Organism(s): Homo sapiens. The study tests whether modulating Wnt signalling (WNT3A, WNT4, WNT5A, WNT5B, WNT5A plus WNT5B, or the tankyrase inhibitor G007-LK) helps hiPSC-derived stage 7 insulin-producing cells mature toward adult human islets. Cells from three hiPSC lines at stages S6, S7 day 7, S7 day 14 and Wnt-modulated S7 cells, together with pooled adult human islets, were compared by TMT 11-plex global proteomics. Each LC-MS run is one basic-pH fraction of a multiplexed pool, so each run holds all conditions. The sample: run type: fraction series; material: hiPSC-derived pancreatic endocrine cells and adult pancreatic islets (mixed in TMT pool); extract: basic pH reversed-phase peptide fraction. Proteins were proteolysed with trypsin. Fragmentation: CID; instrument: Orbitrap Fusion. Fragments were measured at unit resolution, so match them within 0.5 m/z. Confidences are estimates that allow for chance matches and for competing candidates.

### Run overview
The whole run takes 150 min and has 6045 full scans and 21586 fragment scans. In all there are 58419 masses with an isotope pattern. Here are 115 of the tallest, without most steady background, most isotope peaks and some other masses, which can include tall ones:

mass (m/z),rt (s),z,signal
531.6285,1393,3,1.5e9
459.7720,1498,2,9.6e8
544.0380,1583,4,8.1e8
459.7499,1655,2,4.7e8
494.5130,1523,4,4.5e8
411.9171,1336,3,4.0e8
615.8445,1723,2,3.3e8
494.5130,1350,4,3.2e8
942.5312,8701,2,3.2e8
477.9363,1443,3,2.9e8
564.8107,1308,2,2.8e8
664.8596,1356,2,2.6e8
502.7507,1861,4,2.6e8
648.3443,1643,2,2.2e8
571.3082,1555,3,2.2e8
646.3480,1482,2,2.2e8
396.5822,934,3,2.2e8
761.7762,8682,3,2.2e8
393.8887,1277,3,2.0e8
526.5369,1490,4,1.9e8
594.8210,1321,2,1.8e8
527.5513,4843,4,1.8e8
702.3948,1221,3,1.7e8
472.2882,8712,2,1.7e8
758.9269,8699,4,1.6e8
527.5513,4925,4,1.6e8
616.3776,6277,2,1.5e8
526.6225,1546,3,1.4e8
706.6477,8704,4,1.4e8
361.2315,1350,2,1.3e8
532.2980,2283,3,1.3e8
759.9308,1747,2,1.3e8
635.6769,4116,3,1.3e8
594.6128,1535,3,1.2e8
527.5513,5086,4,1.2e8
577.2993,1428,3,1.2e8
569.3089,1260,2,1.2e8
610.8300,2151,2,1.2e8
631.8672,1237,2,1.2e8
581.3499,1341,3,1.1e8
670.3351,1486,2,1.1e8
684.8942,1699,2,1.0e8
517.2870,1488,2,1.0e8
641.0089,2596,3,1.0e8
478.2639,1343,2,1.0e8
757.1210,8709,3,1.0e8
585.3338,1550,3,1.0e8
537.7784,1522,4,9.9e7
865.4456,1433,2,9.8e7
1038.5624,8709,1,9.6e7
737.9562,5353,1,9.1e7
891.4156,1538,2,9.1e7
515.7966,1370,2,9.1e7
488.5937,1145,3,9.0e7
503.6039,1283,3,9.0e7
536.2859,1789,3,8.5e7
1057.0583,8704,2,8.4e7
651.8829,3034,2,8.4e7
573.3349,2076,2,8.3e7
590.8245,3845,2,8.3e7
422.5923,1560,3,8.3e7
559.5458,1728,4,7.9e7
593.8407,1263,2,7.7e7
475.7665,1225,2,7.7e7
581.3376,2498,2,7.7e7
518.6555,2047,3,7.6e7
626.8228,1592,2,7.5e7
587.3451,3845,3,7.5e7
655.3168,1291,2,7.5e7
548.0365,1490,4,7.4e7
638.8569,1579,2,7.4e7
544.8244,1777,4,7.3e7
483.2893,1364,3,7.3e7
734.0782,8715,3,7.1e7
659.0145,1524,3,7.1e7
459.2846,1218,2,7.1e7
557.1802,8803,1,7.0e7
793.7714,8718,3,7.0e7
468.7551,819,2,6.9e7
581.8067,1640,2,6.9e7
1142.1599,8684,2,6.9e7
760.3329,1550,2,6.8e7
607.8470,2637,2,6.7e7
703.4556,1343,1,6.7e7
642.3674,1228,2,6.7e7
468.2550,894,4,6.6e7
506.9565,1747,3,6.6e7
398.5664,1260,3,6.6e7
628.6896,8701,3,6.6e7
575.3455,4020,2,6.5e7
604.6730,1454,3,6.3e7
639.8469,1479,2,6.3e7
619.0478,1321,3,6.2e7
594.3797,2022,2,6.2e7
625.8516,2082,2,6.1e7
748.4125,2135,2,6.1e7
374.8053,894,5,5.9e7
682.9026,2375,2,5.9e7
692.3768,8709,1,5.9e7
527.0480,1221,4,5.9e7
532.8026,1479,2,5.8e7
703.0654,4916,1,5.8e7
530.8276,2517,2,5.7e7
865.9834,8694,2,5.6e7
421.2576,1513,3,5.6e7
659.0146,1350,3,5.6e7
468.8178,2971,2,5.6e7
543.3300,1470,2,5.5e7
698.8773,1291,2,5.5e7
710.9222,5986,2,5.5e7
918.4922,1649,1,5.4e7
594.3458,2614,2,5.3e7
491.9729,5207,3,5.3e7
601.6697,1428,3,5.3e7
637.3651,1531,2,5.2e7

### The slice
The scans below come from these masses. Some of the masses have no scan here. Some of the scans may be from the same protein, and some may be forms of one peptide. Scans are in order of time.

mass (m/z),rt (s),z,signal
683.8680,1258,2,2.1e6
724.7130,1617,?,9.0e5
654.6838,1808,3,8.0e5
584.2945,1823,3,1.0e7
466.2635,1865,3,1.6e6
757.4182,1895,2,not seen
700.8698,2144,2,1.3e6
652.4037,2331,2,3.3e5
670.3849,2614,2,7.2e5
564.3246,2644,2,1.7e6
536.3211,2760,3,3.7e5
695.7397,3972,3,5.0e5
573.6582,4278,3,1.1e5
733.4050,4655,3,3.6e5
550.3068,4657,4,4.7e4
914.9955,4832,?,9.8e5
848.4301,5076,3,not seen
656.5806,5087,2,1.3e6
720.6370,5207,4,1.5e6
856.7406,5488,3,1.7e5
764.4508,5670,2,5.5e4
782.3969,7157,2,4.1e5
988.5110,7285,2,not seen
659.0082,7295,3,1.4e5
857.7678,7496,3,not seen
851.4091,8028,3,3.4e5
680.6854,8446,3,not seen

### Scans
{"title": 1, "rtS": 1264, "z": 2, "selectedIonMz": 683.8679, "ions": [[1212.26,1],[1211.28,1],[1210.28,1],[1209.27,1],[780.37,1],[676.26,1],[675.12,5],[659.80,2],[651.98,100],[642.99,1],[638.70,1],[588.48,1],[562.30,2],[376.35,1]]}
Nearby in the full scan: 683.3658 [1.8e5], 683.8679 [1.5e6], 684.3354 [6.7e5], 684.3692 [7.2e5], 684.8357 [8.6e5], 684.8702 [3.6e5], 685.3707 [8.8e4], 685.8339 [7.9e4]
Assigned peaks: 562.30 y_3, 675.12 precursor-H2O++
Peptide: (tmt)-GLM(ox)EEGEK(tmt)
Match confidence: 0.90
Competing matches: none

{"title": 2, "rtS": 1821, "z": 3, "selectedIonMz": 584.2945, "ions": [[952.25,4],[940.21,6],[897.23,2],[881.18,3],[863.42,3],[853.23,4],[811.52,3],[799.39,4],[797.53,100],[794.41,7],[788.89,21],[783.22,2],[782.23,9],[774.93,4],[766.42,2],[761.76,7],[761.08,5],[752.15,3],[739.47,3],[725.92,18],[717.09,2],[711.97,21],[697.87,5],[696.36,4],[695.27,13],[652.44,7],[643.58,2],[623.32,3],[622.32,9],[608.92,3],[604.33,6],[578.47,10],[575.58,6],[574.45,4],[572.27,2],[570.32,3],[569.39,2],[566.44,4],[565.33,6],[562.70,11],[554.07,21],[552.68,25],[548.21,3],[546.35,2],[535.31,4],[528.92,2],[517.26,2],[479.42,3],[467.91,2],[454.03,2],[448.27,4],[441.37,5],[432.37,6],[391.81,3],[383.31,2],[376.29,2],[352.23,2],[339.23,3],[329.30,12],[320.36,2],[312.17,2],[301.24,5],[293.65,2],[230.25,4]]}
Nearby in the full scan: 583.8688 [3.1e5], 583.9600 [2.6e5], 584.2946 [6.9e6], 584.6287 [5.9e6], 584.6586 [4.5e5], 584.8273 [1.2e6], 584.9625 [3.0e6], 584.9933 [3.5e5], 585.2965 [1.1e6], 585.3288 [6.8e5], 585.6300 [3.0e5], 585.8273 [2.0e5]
Assigned peaks: 301.24 b_1, 329.30 y_3, 448.27 b_2, 479.42 y_9++, 528.92 y_10++, 535.31 b_3, 565.33 y_5-NH3, 578.47 precursor-H2O+++, 608.92 y_11++, 622.32 y_6-NH3, 623.32 y_6-NH3 isotope, 652.44 y_12++, 695.27 b_4, 696.36 b_4 isotope, 711.97 b_11++, 725.92 y_13++, 788.89 b_13++, 794.41 b_5, 799.39 y_7, 863.42 b_6-H2O
Peptide: (tmt)-AFSC(cam)VSAC(cam)GPRPGR
Match confidence: 0.99
Competing matches: none

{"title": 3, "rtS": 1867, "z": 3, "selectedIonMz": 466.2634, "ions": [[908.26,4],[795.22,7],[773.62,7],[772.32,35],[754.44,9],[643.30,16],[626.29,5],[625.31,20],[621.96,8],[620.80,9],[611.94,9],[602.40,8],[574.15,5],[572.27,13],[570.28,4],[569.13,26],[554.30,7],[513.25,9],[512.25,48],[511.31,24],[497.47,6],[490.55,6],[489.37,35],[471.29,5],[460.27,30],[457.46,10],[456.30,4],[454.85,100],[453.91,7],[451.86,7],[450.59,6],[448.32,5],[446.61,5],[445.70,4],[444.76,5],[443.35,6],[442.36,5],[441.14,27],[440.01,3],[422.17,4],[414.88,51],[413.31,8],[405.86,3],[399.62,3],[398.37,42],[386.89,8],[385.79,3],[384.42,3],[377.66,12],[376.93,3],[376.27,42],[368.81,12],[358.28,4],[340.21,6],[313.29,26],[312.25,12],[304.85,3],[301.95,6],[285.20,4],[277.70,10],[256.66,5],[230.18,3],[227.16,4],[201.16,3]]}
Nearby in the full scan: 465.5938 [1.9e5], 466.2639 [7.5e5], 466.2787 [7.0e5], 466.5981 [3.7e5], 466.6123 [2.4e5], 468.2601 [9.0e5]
Assigned peaks: 312.25 y_2, 313.29 y_5++, 358.28 b_1, 368.81 y_6-H2O++, 377.66 y_6++ or b_5-H2O++, 413.31 y_7++, 441.14 y_3, 454.85 y_8-H2O++, 460.27 precursor-H2O+++, 471.29 b_2, 511.31 y_9-H2O++, 512.25 y_4, 513.25 y_4 isotope, 554.30 b_3-H2O, 572.27 b_3, 611.94 b_9++, 625.31 y_5, 643.30 b_4, 754.44 y_6 or b_5-H2O, 772.32 b_5
Peptide: (tmt)-QLTAELAEHR
Match confidence: 0.99
Competing matches: none

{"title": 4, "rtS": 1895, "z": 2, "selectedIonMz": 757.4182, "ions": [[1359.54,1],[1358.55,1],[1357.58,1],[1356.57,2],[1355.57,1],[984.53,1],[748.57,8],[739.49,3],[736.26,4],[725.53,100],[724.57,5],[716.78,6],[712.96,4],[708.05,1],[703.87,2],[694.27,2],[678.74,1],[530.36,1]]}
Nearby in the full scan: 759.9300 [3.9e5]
Assigned peaks: 530.36 b_3, 724.57 b_6-NH3, 748.57 precursor-H2O++
Peptide: (tmt)-RSGGGPLEDLQR
Match confidence: 0.60
Competing matches: none of these 0.40

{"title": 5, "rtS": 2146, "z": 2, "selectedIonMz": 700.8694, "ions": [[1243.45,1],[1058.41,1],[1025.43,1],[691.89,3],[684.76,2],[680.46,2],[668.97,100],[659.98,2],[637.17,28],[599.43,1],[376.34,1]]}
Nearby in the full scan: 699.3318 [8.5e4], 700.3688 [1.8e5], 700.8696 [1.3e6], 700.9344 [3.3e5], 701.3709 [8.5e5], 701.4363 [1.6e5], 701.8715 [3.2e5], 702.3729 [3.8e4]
Assigned peaks: 376.34 y_1, 691.89 precursor-H2O++, 1025.43 b_6
Peptide: (tmt)-M(ox)SM(ox)VWEK(tmt)
Match confidence: 0.90
Competing matches: none

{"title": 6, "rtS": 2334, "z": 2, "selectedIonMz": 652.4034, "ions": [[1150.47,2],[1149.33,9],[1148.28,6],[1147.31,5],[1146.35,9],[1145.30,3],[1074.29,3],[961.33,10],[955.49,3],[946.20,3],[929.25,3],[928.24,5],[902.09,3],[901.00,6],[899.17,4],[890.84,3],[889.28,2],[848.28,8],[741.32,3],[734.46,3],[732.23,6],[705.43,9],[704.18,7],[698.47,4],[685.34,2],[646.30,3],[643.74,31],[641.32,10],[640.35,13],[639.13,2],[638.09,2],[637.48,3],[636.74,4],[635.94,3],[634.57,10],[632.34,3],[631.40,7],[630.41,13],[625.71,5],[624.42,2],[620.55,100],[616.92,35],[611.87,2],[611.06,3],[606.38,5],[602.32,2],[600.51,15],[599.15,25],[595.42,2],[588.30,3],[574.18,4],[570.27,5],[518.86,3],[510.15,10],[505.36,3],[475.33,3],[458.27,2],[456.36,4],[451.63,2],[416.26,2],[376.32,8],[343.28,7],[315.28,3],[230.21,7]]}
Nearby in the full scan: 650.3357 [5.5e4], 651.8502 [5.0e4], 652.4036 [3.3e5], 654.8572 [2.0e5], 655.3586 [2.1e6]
Assigned peaks: 315.28 a_1, 343.28 b_1, 376.32 y_1, 456.36 b_2, 505.36 y_2, 570.27 b_3, 588.30 y_3-H2O, 606.38 y_3, 643.74 precursor-H2O++, 698.47 b_4, 734.46 y_4, 848.28 y_5, 961.33 y_6
Peptide: (tmt)-LLNQTEK(tmt)
Match confidence: 0.99
Competing matches: none

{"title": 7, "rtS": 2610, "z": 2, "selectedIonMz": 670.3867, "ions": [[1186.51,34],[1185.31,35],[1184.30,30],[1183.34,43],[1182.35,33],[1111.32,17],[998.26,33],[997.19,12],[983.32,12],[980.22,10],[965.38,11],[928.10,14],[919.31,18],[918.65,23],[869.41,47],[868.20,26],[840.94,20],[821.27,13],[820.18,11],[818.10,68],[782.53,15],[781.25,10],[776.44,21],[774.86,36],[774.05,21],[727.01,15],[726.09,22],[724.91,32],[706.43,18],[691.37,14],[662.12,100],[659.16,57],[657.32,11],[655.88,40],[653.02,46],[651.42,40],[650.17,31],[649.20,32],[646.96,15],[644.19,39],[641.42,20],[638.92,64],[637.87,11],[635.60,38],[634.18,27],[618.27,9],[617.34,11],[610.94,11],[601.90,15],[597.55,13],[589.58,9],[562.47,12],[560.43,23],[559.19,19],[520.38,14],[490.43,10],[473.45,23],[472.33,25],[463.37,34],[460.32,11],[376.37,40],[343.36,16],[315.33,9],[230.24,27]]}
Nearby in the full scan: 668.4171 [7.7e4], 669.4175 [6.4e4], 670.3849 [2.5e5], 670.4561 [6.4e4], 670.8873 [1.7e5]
Assigned peaks: 315.33 a_1, 343.36 b_1, 376.37 y_1, 463.37 y_2, 472.33 b_2, 520.38 y_3, 559.19 b_3, 617.34 y_4-NH3, 634.18 y_4, 706.43 b_4, 781.25 y_5, 868.20 y_6
Peptide: (tmt)-LESFNGSK(tmt)
Match confidence: 0.99
Competing matches: none

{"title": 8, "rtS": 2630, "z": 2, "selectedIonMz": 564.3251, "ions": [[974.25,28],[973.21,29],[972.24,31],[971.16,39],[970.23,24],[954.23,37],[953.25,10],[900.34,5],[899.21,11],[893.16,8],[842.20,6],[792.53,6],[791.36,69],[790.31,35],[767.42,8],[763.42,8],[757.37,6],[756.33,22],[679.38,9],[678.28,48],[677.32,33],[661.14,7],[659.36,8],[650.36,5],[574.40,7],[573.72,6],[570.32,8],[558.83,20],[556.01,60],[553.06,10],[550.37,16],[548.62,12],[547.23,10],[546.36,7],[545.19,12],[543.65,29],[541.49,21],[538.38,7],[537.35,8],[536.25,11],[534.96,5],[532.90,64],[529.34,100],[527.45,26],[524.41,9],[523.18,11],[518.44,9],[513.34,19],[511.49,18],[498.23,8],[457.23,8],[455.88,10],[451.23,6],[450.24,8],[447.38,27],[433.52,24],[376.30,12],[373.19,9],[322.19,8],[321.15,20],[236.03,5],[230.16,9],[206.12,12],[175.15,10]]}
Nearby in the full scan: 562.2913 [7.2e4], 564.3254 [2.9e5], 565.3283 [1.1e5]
Assigned peaks: 175.15 y_1, 321.15 y_2-NH3, 450.24 b_2, 536.25 a_3, 547.23 b_3-NH3 or y_4-NH3, 659.36 b_4-H2O, 661.14 y_5-NH3, 677.32 b_4, 678.28 y_5, 679.38 y_5 isotope, 790.31 b_5, 953.25 b_6
Peptide: (tmt)-GYNLIYR
Match confidence: 0.85
Competing matches: none of these 0.15

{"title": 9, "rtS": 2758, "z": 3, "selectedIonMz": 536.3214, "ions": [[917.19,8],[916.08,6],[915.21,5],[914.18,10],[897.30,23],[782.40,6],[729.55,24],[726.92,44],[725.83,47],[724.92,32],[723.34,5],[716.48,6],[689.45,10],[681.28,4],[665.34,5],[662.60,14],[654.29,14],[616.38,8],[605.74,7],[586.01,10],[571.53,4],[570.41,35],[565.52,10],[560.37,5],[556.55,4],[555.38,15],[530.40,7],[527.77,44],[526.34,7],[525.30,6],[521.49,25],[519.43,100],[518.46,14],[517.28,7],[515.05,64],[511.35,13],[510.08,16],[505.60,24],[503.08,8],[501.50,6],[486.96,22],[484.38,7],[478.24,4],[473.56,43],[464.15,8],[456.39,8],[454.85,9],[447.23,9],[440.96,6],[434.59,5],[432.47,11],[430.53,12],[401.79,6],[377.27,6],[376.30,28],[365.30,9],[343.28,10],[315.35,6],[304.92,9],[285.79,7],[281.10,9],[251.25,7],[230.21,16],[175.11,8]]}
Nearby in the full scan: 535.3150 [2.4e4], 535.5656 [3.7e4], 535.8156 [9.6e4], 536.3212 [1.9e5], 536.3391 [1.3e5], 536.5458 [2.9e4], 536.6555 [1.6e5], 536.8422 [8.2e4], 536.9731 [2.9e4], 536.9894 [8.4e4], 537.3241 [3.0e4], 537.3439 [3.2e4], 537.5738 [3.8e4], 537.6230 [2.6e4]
Assigned peaks: 285.79 y_3++, 376.30 y_1, 377.27 y_1 isotope, 454.85 b_6++, 456.39 y_2-NH3, 473.56 y_2, 511.35 b_3-NH3, 519.43 b_7++, 570.41 y_3, 571.53 y_3 isotope, 616.38 b_9++, 654.29 y_9++
Peptide: (tmt)-AARPPWEPPK(tmt)
Match confidence: 0.95
Competing matches: none

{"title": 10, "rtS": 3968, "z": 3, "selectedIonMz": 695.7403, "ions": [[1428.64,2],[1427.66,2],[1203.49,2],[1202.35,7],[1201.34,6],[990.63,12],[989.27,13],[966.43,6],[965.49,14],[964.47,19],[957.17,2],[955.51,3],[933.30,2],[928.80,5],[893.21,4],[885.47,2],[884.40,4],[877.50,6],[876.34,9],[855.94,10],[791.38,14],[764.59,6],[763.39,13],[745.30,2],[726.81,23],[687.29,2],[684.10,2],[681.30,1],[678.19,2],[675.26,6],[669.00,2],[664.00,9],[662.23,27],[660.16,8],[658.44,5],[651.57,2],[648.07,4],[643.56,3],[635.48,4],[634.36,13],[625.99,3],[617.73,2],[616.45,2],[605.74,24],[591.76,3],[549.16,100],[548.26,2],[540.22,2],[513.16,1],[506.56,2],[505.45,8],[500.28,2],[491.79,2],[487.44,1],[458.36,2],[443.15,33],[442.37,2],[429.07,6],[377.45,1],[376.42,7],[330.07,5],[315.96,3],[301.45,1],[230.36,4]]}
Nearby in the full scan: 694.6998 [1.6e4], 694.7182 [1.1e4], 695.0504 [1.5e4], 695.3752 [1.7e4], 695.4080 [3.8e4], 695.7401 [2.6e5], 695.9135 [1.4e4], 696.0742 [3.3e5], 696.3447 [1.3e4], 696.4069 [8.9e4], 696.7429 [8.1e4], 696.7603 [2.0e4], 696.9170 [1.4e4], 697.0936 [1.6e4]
Assigned peaks: 376.42 y_1, 377.45 y_1 isotope, 443.15 b_4++, 505.45 y_2, 506.56 y_2 isotope, 549.16 b_6++, 605.74 b_7++, 634.36 y_3, 635.48 y_3 isotope, 658.44 b_2, 662.23 b_8++, 726.81 b_9++, 745.30 y_4-H2O, 763.39 y_4, 791.38 b_10++, 855.94 b_11++, 876.34 y_5, 877.50 y_5 isotope, 893.21 y_11++, 964.47 b_5-NH3, 965.49 b_5-NH3 isotope, 989.27 y_6, 1427.66 y_10, 1428.64 y_10 isotope
Peptide: (tmt)-AK(tmt)PEPDILEEEK(tmt)
Match confidence: 0.99
Competing matches: none

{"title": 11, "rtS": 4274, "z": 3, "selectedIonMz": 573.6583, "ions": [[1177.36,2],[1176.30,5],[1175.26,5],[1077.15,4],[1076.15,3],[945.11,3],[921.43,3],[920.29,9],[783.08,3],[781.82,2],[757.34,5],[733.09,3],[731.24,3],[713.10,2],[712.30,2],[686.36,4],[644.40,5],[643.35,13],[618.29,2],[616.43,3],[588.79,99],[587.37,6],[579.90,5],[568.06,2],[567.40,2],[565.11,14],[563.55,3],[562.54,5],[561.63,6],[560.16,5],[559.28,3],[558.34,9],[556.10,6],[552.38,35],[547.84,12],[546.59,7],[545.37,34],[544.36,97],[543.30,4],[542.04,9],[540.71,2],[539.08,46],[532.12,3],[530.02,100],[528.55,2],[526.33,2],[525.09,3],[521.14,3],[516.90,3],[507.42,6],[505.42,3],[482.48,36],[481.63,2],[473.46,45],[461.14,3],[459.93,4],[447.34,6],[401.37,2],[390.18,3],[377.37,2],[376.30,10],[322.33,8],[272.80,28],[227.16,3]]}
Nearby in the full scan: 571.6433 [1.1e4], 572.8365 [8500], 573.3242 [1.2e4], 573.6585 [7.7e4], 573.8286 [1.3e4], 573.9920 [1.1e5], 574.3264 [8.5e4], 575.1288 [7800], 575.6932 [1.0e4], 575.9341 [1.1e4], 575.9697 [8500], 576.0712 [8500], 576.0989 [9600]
Assigned peaks: 272.80 y_3++, 322.33 y_4++, 376.30 y_1, 377.37 y_1 isotope, 447.34 y_2, 473.46 b_6-H2O++, 482.48 b_6++, 530.02 b_7-H2O++, 539.08 b_7++, 544.36 y_3, 545.37 y_3 isotope, 587.37 b_3, 588.79 b_8++, 643.35 y_4, 644.40 y_4 isotope
Peptide: (tmt)-EMPM(ox)QTLVPAK(tmt)
Match confidence: 0.90
Competing matches: (tmt)-EM(ox)PMQTLVPAK(tmt) 0.10
Same sequence; the site is what is uncertain.

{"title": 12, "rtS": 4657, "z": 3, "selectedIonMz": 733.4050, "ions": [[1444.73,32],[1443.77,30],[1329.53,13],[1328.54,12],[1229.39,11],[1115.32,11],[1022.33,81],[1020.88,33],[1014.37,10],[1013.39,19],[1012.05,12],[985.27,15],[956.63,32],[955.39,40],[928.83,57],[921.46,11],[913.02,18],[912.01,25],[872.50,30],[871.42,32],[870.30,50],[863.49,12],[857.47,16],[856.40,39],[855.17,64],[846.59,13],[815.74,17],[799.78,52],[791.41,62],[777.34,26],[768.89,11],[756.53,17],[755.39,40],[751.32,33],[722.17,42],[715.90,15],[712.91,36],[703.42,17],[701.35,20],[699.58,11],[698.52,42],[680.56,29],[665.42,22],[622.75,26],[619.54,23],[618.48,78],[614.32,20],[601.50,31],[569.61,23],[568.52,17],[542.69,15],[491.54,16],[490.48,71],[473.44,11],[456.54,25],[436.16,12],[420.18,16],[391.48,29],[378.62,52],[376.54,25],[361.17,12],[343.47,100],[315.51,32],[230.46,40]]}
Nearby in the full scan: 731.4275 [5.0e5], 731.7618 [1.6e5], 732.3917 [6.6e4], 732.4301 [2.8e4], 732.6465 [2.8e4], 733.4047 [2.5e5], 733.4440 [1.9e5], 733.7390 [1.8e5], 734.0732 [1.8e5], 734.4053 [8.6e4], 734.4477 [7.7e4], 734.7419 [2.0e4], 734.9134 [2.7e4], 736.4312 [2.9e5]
Assigned peaks: 343.47 b_1, 376.54 y_1, 456.54 b_2, 490.48 y_2, 491.54 y_2 isotope, 542.69 y_7++, 569.61 b_3, 618.48 y_3, 619.54 y_3 isotope, 622.75 y_8++, 680.56 b_4-H2O, 698.52 b_4, 699.58 b_4 isotope, 722.17 b_11++, 751.32 y_11++, 755.39 y_4, 756.53 y_4 isotope, 791.41 b_12++, 799.78 b_5, 815.74 y_12++, 855.17 b_13++, 870.30 y_5, 871.42 y_5 isotope, 912.01 b_14++, 928.83 y_14++, 1443.77 b_11, 1444.73 b_11 isotope
Peptide: (tmt)-LLLETGVC(cam)NVDHQNK(tmt)
Match confidence: 0.99
Competing matches: none

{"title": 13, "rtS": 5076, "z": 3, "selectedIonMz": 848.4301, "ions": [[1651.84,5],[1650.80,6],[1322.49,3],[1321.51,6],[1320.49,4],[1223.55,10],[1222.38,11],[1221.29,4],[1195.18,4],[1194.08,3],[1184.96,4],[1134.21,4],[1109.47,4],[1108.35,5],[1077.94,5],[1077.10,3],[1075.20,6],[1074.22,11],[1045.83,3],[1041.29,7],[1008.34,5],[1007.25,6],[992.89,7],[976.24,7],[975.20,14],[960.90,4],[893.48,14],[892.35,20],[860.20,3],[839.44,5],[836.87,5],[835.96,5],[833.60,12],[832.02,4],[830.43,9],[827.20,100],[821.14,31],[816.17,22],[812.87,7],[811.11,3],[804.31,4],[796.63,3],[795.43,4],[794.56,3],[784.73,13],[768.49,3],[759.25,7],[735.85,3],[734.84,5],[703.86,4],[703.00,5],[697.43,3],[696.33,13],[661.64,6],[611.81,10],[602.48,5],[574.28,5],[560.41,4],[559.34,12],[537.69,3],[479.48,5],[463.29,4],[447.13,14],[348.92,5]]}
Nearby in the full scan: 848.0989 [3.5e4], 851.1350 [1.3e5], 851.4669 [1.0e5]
Assigned peaks: 447.13 y_8++, 559.34 y_5, 560.41 y_5 isotope, 574.28 b_3, 611.81 y_11++, 696.33 y_6, 697.43 y_6 isotope, 734.84 y_13++, 784.73 y_14++, 795.43 y_7, 796.63 y_7 isotope, 860.20 b_6, 892.35 y_8, 893.48 y_8 isotope, 975.20 b_7, 976.24 b_7 isotope, 1007.25 y_9, 1008.34 y_9 isotope, 1074.22 b_8, 1075.20 b_8 isotope, 1108.35 y_10, 1221.29 b_9, 1222.38 y_11, 1223.55 y_11 isotope, 1320.49 b_10, 1321.51 y_12, 1322.49 y_12 isotope
Peptide: (tmt)-DTQGQTDVM(ox)VNTDPVHGLLTR with an M+1 precursor
Match confidence: 0.98
Competing matches: none

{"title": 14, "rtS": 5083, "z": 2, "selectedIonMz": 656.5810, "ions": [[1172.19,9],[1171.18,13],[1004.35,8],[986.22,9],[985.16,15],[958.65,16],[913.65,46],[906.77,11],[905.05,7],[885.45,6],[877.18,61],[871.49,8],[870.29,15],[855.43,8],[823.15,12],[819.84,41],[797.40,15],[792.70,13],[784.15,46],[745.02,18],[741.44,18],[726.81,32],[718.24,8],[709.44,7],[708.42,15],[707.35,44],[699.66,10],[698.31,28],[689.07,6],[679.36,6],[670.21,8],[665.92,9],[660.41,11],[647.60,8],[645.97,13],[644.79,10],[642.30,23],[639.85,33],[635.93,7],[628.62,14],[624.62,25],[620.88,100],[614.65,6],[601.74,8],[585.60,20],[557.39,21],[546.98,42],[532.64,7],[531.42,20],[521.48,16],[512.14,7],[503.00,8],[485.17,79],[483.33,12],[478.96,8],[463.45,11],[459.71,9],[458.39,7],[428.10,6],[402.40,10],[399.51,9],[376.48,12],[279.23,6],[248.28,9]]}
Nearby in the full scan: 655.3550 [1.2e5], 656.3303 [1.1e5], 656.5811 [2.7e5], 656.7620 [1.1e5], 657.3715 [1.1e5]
Assigned peaks: none made
Peptide: no reliable match

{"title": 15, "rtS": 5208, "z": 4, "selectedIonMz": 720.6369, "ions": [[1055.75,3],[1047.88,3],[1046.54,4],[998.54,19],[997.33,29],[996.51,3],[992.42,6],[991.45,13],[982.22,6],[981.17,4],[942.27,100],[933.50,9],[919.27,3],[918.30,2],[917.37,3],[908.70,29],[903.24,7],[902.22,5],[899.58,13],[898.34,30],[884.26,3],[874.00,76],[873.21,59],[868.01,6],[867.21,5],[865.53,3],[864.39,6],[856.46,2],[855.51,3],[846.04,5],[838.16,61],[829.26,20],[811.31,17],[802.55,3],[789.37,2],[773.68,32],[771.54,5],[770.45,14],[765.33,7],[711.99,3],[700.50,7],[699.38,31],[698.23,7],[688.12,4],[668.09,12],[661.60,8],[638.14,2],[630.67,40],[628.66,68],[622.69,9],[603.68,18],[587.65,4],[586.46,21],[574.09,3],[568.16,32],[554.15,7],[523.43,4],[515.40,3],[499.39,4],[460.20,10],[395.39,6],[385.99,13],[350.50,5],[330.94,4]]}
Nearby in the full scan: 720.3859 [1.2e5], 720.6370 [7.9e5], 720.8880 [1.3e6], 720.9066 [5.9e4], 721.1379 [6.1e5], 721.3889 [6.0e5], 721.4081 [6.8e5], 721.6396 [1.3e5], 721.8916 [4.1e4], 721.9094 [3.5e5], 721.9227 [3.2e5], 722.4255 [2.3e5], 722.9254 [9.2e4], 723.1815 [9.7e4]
Assigned peaks: 385.99 b_6++, 460.20 y_5++, 568.16 b_9++ or b_4-H2O, 586.46 b_4, 587.65 b_4 isotope, 603.68 b_10++, 628.66 y_14+++, 630.67 y_8++, 668.09 b_11++, 699.38 b_5, 700.50 b_5 isotope, 770.45 b_6, 771.54 b_6 isotope, 773.68 y_11++, 811.31 b_14++, 838.16 y_12++, 873.21 y_13++, 898.34 b_7, 942.27 y_14++, 991.45 y_15++, 997.33 b_8
Peptide: (tmt)-DLGALAQVHAENGDIVEEEQK(tmt)R
Match confidence: 0.99
Competing matches: none

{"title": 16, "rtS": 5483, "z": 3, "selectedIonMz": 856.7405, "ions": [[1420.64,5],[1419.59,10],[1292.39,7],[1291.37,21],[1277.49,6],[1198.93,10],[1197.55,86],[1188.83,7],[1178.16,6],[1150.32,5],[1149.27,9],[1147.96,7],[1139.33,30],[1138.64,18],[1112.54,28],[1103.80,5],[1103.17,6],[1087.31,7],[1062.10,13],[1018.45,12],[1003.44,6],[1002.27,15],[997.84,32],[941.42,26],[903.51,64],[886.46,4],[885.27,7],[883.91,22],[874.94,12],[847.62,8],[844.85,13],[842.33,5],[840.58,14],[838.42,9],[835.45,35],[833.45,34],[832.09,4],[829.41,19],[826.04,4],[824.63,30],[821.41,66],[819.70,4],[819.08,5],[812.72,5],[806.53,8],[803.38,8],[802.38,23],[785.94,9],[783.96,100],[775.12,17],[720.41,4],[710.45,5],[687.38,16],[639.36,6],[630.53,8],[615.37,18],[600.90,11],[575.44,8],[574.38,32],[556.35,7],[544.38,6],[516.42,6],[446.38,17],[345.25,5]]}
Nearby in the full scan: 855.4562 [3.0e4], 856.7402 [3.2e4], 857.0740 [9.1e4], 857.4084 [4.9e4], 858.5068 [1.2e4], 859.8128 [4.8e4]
Assigned peaks: 345.25 y_3, 446.38 y_4, 516.42 b_3, 556.35 y_5-H2O, 574.38 y_5, 615.37 b_4, 630.53 y_11-H2O++, 639.36 y_11++, 687.38 y_6, 710.45 b_10++, 783.96 b_11++, 802.38 y_7, 803.38 y_7 isotope, 824.63 b_12-H2O++ or y_14-H2O++, 833.45 y_14++ or b_12++, 874.94 b_13-H2O++, 883.91 b_13++, 903.51 y_8, 941.42 b_14++, 997.84 b_15++, 1018.45 b_7, 1062.10 b_16++, 1112.54 b_17++, 1147.96 b_18++, 1197.55 b_19++, 1277.49 y_11, 1291.37 b_9, 1292.39 b_9 isotope, 1419.59 b_10, 1420.64 b_10 isotope
Peptide: (tmt)-NGDVC(cam)QDC(cam)IQM(ox)VTDIQTAVR
Match confidence: 0.99
Competing matches: none

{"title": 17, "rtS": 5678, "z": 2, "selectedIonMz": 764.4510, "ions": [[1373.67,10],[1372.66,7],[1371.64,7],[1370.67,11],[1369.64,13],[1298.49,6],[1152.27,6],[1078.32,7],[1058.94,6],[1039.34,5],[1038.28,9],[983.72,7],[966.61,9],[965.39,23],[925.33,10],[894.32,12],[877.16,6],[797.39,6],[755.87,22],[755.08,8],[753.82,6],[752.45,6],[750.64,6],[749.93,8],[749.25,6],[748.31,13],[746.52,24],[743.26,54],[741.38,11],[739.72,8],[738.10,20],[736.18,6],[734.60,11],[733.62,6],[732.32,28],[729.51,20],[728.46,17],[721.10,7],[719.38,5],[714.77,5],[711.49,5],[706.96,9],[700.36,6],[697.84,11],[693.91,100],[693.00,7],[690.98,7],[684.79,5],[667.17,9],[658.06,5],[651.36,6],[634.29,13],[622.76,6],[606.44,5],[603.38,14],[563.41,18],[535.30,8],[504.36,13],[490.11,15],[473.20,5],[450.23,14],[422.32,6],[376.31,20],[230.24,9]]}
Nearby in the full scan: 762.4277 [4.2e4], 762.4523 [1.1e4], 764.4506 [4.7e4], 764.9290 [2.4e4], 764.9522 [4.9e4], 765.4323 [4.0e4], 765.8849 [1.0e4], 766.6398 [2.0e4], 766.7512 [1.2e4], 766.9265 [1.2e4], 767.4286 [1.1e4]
Assigned peaks: 376.31 y_1, 422.32 a_2, 450.23 b_2, 473.20 y_2-NH3, 490.11 y_2, 535.30 a_3, 563.41 b_3, 603.38 y_3, 634.29 b_4, 894.32 y_5, 925.33 b_6, 965.39 y_6, 1038.28 b_7, 1039.34 b_7 isotope
Peptide: (tmt)-GYIAQYLNK(tmt)
Match confidence: 0.99
Competing matches: none

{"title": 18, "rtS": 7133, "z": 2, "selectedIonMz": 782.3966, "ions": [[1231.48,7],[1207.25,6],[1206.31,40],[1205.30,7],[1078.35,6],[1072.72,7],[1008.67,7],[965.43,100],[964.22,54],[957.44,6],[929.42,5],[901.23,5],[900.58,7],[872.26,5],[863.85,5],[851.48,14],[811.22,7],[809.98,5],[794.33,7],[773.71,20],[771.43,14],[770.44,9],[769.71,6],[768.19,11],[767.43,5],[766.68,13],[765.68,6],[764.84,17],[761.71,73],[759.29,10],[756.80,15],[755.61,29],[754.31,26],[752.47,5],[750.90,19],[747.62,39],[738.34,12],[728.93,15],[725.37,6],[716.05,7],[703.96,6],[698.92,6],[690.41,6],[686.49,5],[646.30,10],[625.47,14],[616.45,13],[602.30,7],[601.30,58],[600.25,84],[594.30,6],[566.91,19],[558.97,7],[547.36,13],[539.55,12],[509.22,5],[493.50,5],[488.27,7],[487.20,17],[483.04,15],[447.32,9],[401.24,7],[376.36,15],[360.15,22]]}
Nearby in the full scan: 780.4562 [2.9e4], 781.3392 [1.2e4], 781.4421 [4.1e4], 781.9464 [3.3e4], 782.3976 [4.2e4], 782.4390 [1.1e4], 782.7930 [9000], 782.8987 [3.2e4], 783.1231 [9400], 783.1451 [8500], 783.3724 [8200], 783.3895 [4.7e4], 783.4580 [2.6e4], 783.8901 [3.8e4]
Assigned peaks: none made
Peptide: unassigned

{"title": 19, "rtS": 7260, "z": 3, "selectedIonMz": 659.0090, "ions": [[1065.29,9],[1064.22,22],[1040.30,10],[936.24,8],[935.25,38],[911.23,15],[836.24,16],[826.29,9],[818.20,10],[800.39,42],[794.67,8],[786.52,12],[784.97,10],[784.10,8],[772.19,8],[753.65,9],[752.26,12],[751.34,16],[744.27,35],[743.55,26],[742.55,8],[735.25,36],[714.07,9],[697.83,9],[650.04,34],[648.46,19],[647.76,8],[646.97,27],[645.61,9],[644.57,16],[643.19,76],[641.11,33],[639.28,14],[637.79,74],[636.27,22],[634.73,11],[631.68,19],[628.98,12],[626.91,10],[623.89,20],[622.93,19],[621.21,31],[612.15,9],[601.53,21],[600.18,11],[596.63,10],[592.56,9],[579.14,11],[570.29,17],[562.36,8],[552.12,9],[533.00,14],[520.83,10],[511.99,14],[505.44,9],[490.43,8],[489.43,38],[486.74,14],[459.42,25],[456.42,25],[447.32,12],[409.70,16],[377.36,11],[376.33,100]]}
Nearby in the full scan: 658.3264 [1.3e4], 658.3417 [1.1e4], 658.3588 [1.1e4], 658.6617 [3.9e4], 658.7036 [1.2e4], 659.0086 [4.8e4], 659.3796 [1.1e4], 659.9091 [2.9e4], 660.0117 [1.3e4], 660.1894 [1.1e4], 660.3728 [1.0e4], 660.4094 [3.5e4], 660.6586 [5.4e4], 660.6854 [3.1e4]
Assigned peaks: 376.33 y_1 or y_4++, 489.43 y_2, 490.43 y_2 isotope, 520.83 y_6++, 533.00 b_7++, 570.29 y_7++, 621.21 y_8++, 636.27 y_3 or b_3, 735.25 b_4, 744.27 b_10++, 751.34 y_4, 800.39 b_11++, 836.24 b_5, 911.23 y_5, 935.25 b_6, 936.24 b_6 isotope, 1040.30 y_6
Peptide: (tmt)-YGWVTVEC(cam)DM(ox)LK(tmt)
Match confidence: 0.99
Competing matches: none

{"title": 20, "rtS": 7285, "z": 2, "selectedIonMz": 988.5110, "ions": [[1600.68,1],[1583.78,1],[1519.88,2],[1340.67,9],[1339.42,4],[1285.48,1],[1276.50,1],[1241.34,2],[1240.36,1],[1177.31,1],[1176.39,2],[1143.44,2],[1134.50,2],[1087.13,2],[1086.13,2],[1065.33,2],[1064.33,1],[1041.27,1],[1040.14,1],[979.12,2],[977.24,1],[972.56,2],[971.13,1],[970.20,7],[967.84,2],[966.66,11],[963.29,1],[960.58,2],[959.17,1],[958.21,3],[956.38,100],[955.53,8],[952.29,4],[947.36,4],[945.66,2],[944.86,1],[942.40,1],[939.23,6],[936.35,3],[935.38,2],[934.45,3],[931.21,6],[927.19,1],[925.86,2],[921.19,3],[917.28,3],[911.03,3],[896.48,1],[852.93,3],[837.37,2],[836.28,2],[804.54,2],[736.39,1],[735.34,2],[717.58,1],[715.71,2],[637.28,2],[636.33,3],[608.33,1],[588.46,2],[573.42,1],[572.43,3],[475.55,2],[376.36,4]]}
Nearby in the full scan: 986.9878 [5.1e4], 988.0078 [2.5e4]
Assigned peaks: 376.36 y_1, 836.28 b_5, 917.28 b_6-H2O
Peptide: (tmt)-YGWVTVEC(cam)DM(ox)LK(tmt) with an M+1 precursor
Match confidence: 0.55
Competing matches: none of these 0.45

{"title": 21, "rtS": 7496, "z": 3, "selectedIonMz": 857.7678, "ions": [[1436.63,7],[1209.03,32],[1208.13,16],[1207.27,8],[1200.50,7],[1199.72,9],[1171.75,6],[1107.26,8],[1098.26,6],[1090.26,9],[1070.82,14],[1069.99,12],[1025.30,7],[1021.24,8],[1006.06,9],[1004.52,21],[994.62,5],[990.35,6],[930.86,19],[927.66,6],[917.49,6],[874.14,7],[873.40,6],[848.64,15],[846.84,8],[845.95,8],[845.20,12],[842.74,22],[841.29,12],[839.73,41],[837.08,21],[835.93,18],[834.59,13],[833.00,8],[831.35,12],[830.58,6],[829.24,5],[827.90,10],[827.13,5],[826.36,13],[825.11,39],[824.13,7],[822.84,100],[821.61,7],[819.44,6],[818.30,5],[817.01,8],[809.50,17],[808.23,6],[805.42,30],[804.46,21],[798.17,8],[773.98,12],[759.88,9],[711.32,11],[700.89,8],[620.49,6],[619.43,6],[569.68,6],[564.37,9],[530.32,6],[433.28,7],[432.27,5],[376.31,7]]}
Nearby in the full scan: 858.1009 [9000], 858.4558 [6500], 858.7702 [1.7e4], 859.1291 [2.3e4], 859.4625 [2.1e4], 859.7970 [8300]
Assigned peaks: 376.31 y_1, 432.27 b_2, 433.28 y_2, 564.37 y_3, 569.68 b_6++, 620.49 b_7++, 711.32 y_4, 773.98 b_9++, 809.50 b_10++, 825.11 y_5, 874.14 b_11++, 930.86 b_12++, 1004.52 b_13++, 1006.06 y_13++, 1025.30 y_7, 1069.99 b_14++, 1070.82 y_14++
Peptide: (tmt)-SDEGK(tmt)YTC(cam)FAENFMGK(tmt)
Match confidence: 0.99
Competing matches: none

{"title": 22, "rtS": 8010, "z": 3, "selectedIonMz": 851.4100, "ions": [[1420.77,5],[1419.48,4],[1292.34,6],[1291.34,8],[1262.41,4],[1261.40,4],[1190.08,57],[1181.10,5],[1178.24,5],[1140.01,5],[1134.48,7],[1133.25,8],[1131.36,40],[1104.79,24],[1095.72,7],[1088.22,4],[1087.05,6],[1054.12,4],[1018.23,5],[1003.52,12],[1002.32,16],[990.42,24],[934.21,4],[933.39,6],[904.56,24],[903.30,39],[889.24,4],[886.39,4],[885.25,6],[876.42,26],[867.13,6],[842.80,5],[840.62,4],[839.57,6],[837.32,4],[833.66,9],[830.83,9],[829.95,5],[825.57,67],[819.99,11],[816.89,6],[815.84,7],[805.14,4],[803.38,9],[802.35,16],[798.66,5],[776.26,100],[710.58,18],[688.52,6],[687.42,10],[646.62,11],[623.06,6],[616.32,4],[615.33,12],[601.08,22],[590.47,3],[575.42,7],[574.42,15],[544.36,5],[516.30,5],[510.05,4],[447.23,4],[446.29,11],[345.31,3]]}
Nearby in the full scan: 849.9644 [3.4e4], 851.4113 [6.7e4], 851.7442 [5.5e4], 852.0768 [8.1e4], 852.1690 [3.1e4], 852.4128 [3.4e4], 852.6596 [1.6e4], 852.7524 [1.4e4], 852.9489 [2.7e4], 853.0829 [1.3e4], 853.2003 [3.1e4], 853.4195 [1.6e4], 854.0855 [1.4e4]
Against scan 16, the neutral mass is about 15.99 Da lighter. Recurring here: that scan's b_9, b_10, b_10++, y_3, y_4, y_5, y_6 and y_7. Moved by the same mass, divided by the ion's charge: that scan's b_11++ to 776.26, b_14++ to 933.39, b_16++ to 1054.12, b_18++ to 1140.01.
Assigned peaks: 345.31 y_3, 446.29 y_4, 447.23 y_4 isotope, 516.30 b_3, 574.42 y_5, 575.42 y_5 isotope, 615.33 b_4, 616.32 b_4 isotope, 687.42 y_6, 688.52 y_6 isotope, 710.58 b_10++, 776.26 b_11++, 802.35 y_7, 803.38 y_7 isotope, 825.57 y_14++ or b_12++, 889.24 y_15++, 903.30 y_8 or b_6, 933.39 b_14++, 990.42 b_15++ or a_7, 1002.32 y_9, 1018.23 b_7, 1054.12 b_16++, 1104.79 y_19++ or b_17++, 1131.36 b_18-H2O++, 1140.01 b_18++, 1178.24 b_8, 1291.34 b_9, 1292.34 b_9 isotope, 1419.48 b_10
Peptide: (tmt)-NGDVC(cam)QDC(cam)IQMVTDIQTAVR
Match confidence: 0.99
Competing matches: none

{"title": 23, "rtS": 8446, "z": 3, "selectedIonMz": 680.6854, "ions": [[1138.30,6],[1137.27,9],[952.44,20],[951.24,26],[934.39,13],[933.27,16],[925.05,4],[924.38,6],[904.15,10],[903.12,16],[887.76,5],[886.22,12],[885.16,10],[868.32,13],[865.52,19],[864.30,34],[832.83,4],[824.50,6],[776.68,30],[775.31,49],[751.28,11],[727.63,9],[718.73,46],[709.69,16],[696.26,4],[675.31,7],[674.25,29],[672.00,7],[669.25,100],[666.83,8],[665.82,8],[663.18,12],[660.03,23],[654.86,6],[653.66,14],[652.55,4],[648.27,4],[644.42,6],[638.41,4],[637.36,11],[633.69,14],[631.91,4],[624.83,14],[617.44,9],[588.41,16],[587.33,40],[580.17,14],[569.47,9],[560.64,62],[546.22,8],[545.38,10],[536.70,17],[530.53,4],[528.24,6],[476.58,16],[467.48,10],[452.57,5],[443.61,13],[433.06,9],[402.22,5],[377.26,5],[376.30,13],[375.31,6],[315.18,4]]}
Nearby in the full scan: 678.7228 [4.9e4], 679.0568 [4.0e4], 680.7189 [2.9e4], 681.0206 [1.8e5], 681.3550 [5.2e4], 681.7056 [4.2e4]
Assigned peaks: 375.31 y_3, 545.38 y_9++, 569.47 b_8++, 587.33 y_5, 588.41 y_5 isotope, 633.69 b_9++, 637.36 b_3, 638.41 b_3 isotope, 674.25 y_6, 675.31 y_6 isotope, 727.63 b_11++, 751.28 b_5, 775.31 y_7, 864.30 b_6, 924.38 b_15-H2O++, 933.27 b_15++ or b_7-H2O, 951.24 b_7
Peptide: (tmt)-M(ox)FIGGLSWQTSPDSLR
Match confidence: 0.99
Competing matches: none

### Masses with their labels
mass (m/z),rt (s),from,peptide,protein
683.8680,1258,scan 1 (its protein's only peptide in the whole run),(tmt)-GLM(ox)EEGEK(tmt),TMF1 (rests on one peptide)
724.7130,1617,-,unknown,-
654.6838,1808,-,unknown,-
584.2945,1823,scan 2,(tmt)-AFSC(cam)VSAC(cam)GPRPGR,-
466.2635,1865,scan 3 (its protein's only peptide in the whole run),(tmt)-QLTAELAEHR,PSD2 (rests on one peptide)
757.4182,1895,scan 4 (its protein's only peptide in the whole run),(tmt)-RSGGGPLEDLQR (uncertain),"PARP10, if the peptide is right (rests on one peptide)"
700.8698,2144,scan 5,(tmt)-M(ox)SM(ox)VWEK(tmt),DPYSL4
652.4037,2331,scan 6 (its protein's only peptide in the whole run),(tmt)-LLNQTEK(tmt),CORO2A (rests on one peptide)
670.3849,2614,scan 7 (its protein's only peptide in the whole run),(tmt)-LESFNGSK(tmt),BABAM1 (rests on one peptide)
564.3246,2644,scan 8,(tmt)-GYNLIYR,TMEM192
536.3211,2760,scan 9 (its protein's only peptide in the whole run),(tmt)-AARPPWEPPK(tmt),DROSHA (rests on one peptide)
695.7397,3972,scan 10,(tmt)-AK(tmt)PEPDILEEEK(tmt),TMEM192
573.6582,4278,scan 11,(tmt)-EMPM(ox)QTLVPAK(tmt) (site uncertain),PSAP
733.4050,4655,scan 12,(tmt)-LLLETGVC(cam)NVDHQNK(tmt),KANK4
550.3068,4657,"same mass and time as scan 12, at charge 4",(tmt)-LLLETGVC(cam)NVDHQNK(tmt),KANK4
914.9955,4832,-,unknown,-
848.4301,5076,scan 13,(tmt)-DTQGQTDVM(ox)VNTDPVHGLLTR with an M+1 precursor,KANK4
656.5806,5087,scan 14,unknown,-
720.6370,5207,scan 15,(tmt)-DLGALAQVHAENGDIVEEEQK(tmt)R,DPYSL4
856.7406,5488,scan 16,(tmt)-NGDVC(cam)QDC(cam)IQM(ox)VTDIQTAVR,PSAP
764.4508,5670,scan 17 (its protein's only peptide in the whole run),(tmt)-GYIAQYLNK(tmt),NDUFAF5 (rests on one peptide)
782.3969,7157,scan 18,unknown,-
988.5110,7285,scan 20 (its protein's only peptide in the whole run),(tmt)-YGWVTVEC(cam)DM(ox)LK(tmt) with an M+1 precursor (uncertain),"ZC3HC1, if the peptide is right (rests on one peptide)"
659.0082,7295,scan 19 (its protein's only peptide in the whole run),(tmt)-YGWVTVEC(cam)DM(ox)LK(tmt),ZC3HC1 (rests on one peptide)
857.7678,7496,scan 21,(tmt)-SDEGK(tmt)YTC(cam)FAENFMGK(tmt),CNTN2
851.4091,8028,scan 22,(tmt)-NGDVC(cam)QDC(cam)IQMVTDIQTAVR,PSAP
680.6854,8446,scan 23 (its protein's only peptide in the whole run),(tmt)-M(ox)FIGGLSWQTSPDSLR,MSI2 (rests on one peptide)

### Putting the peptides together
- Scans 5 and 15: 2 peptides of Dihydropyrimidinase-related protein 4 (DPYSL4, O14531). These scans cover residues 190-211 and 362-368 of its 572 residues.
- Scans 8 and 10: 2 peptides of Transmembrane protein 192 (TMEM192, Q8IY95). These scans cover residues 125-131 and 200-211 of its 271 residues.
- Scans 11, 16 and 22: 2 peptides of Prosaposin (PSAP, P07602). These scans cover residues 194-213 and 276-286 of its 524 residues.
- Scans 12 and 13: 2 peptides of KN motif and ankyrin repeat domain-containing protein 4 (KANK4, Q5T7N3). These scans cover residues 405-425 and 842-856 of its 995 residues.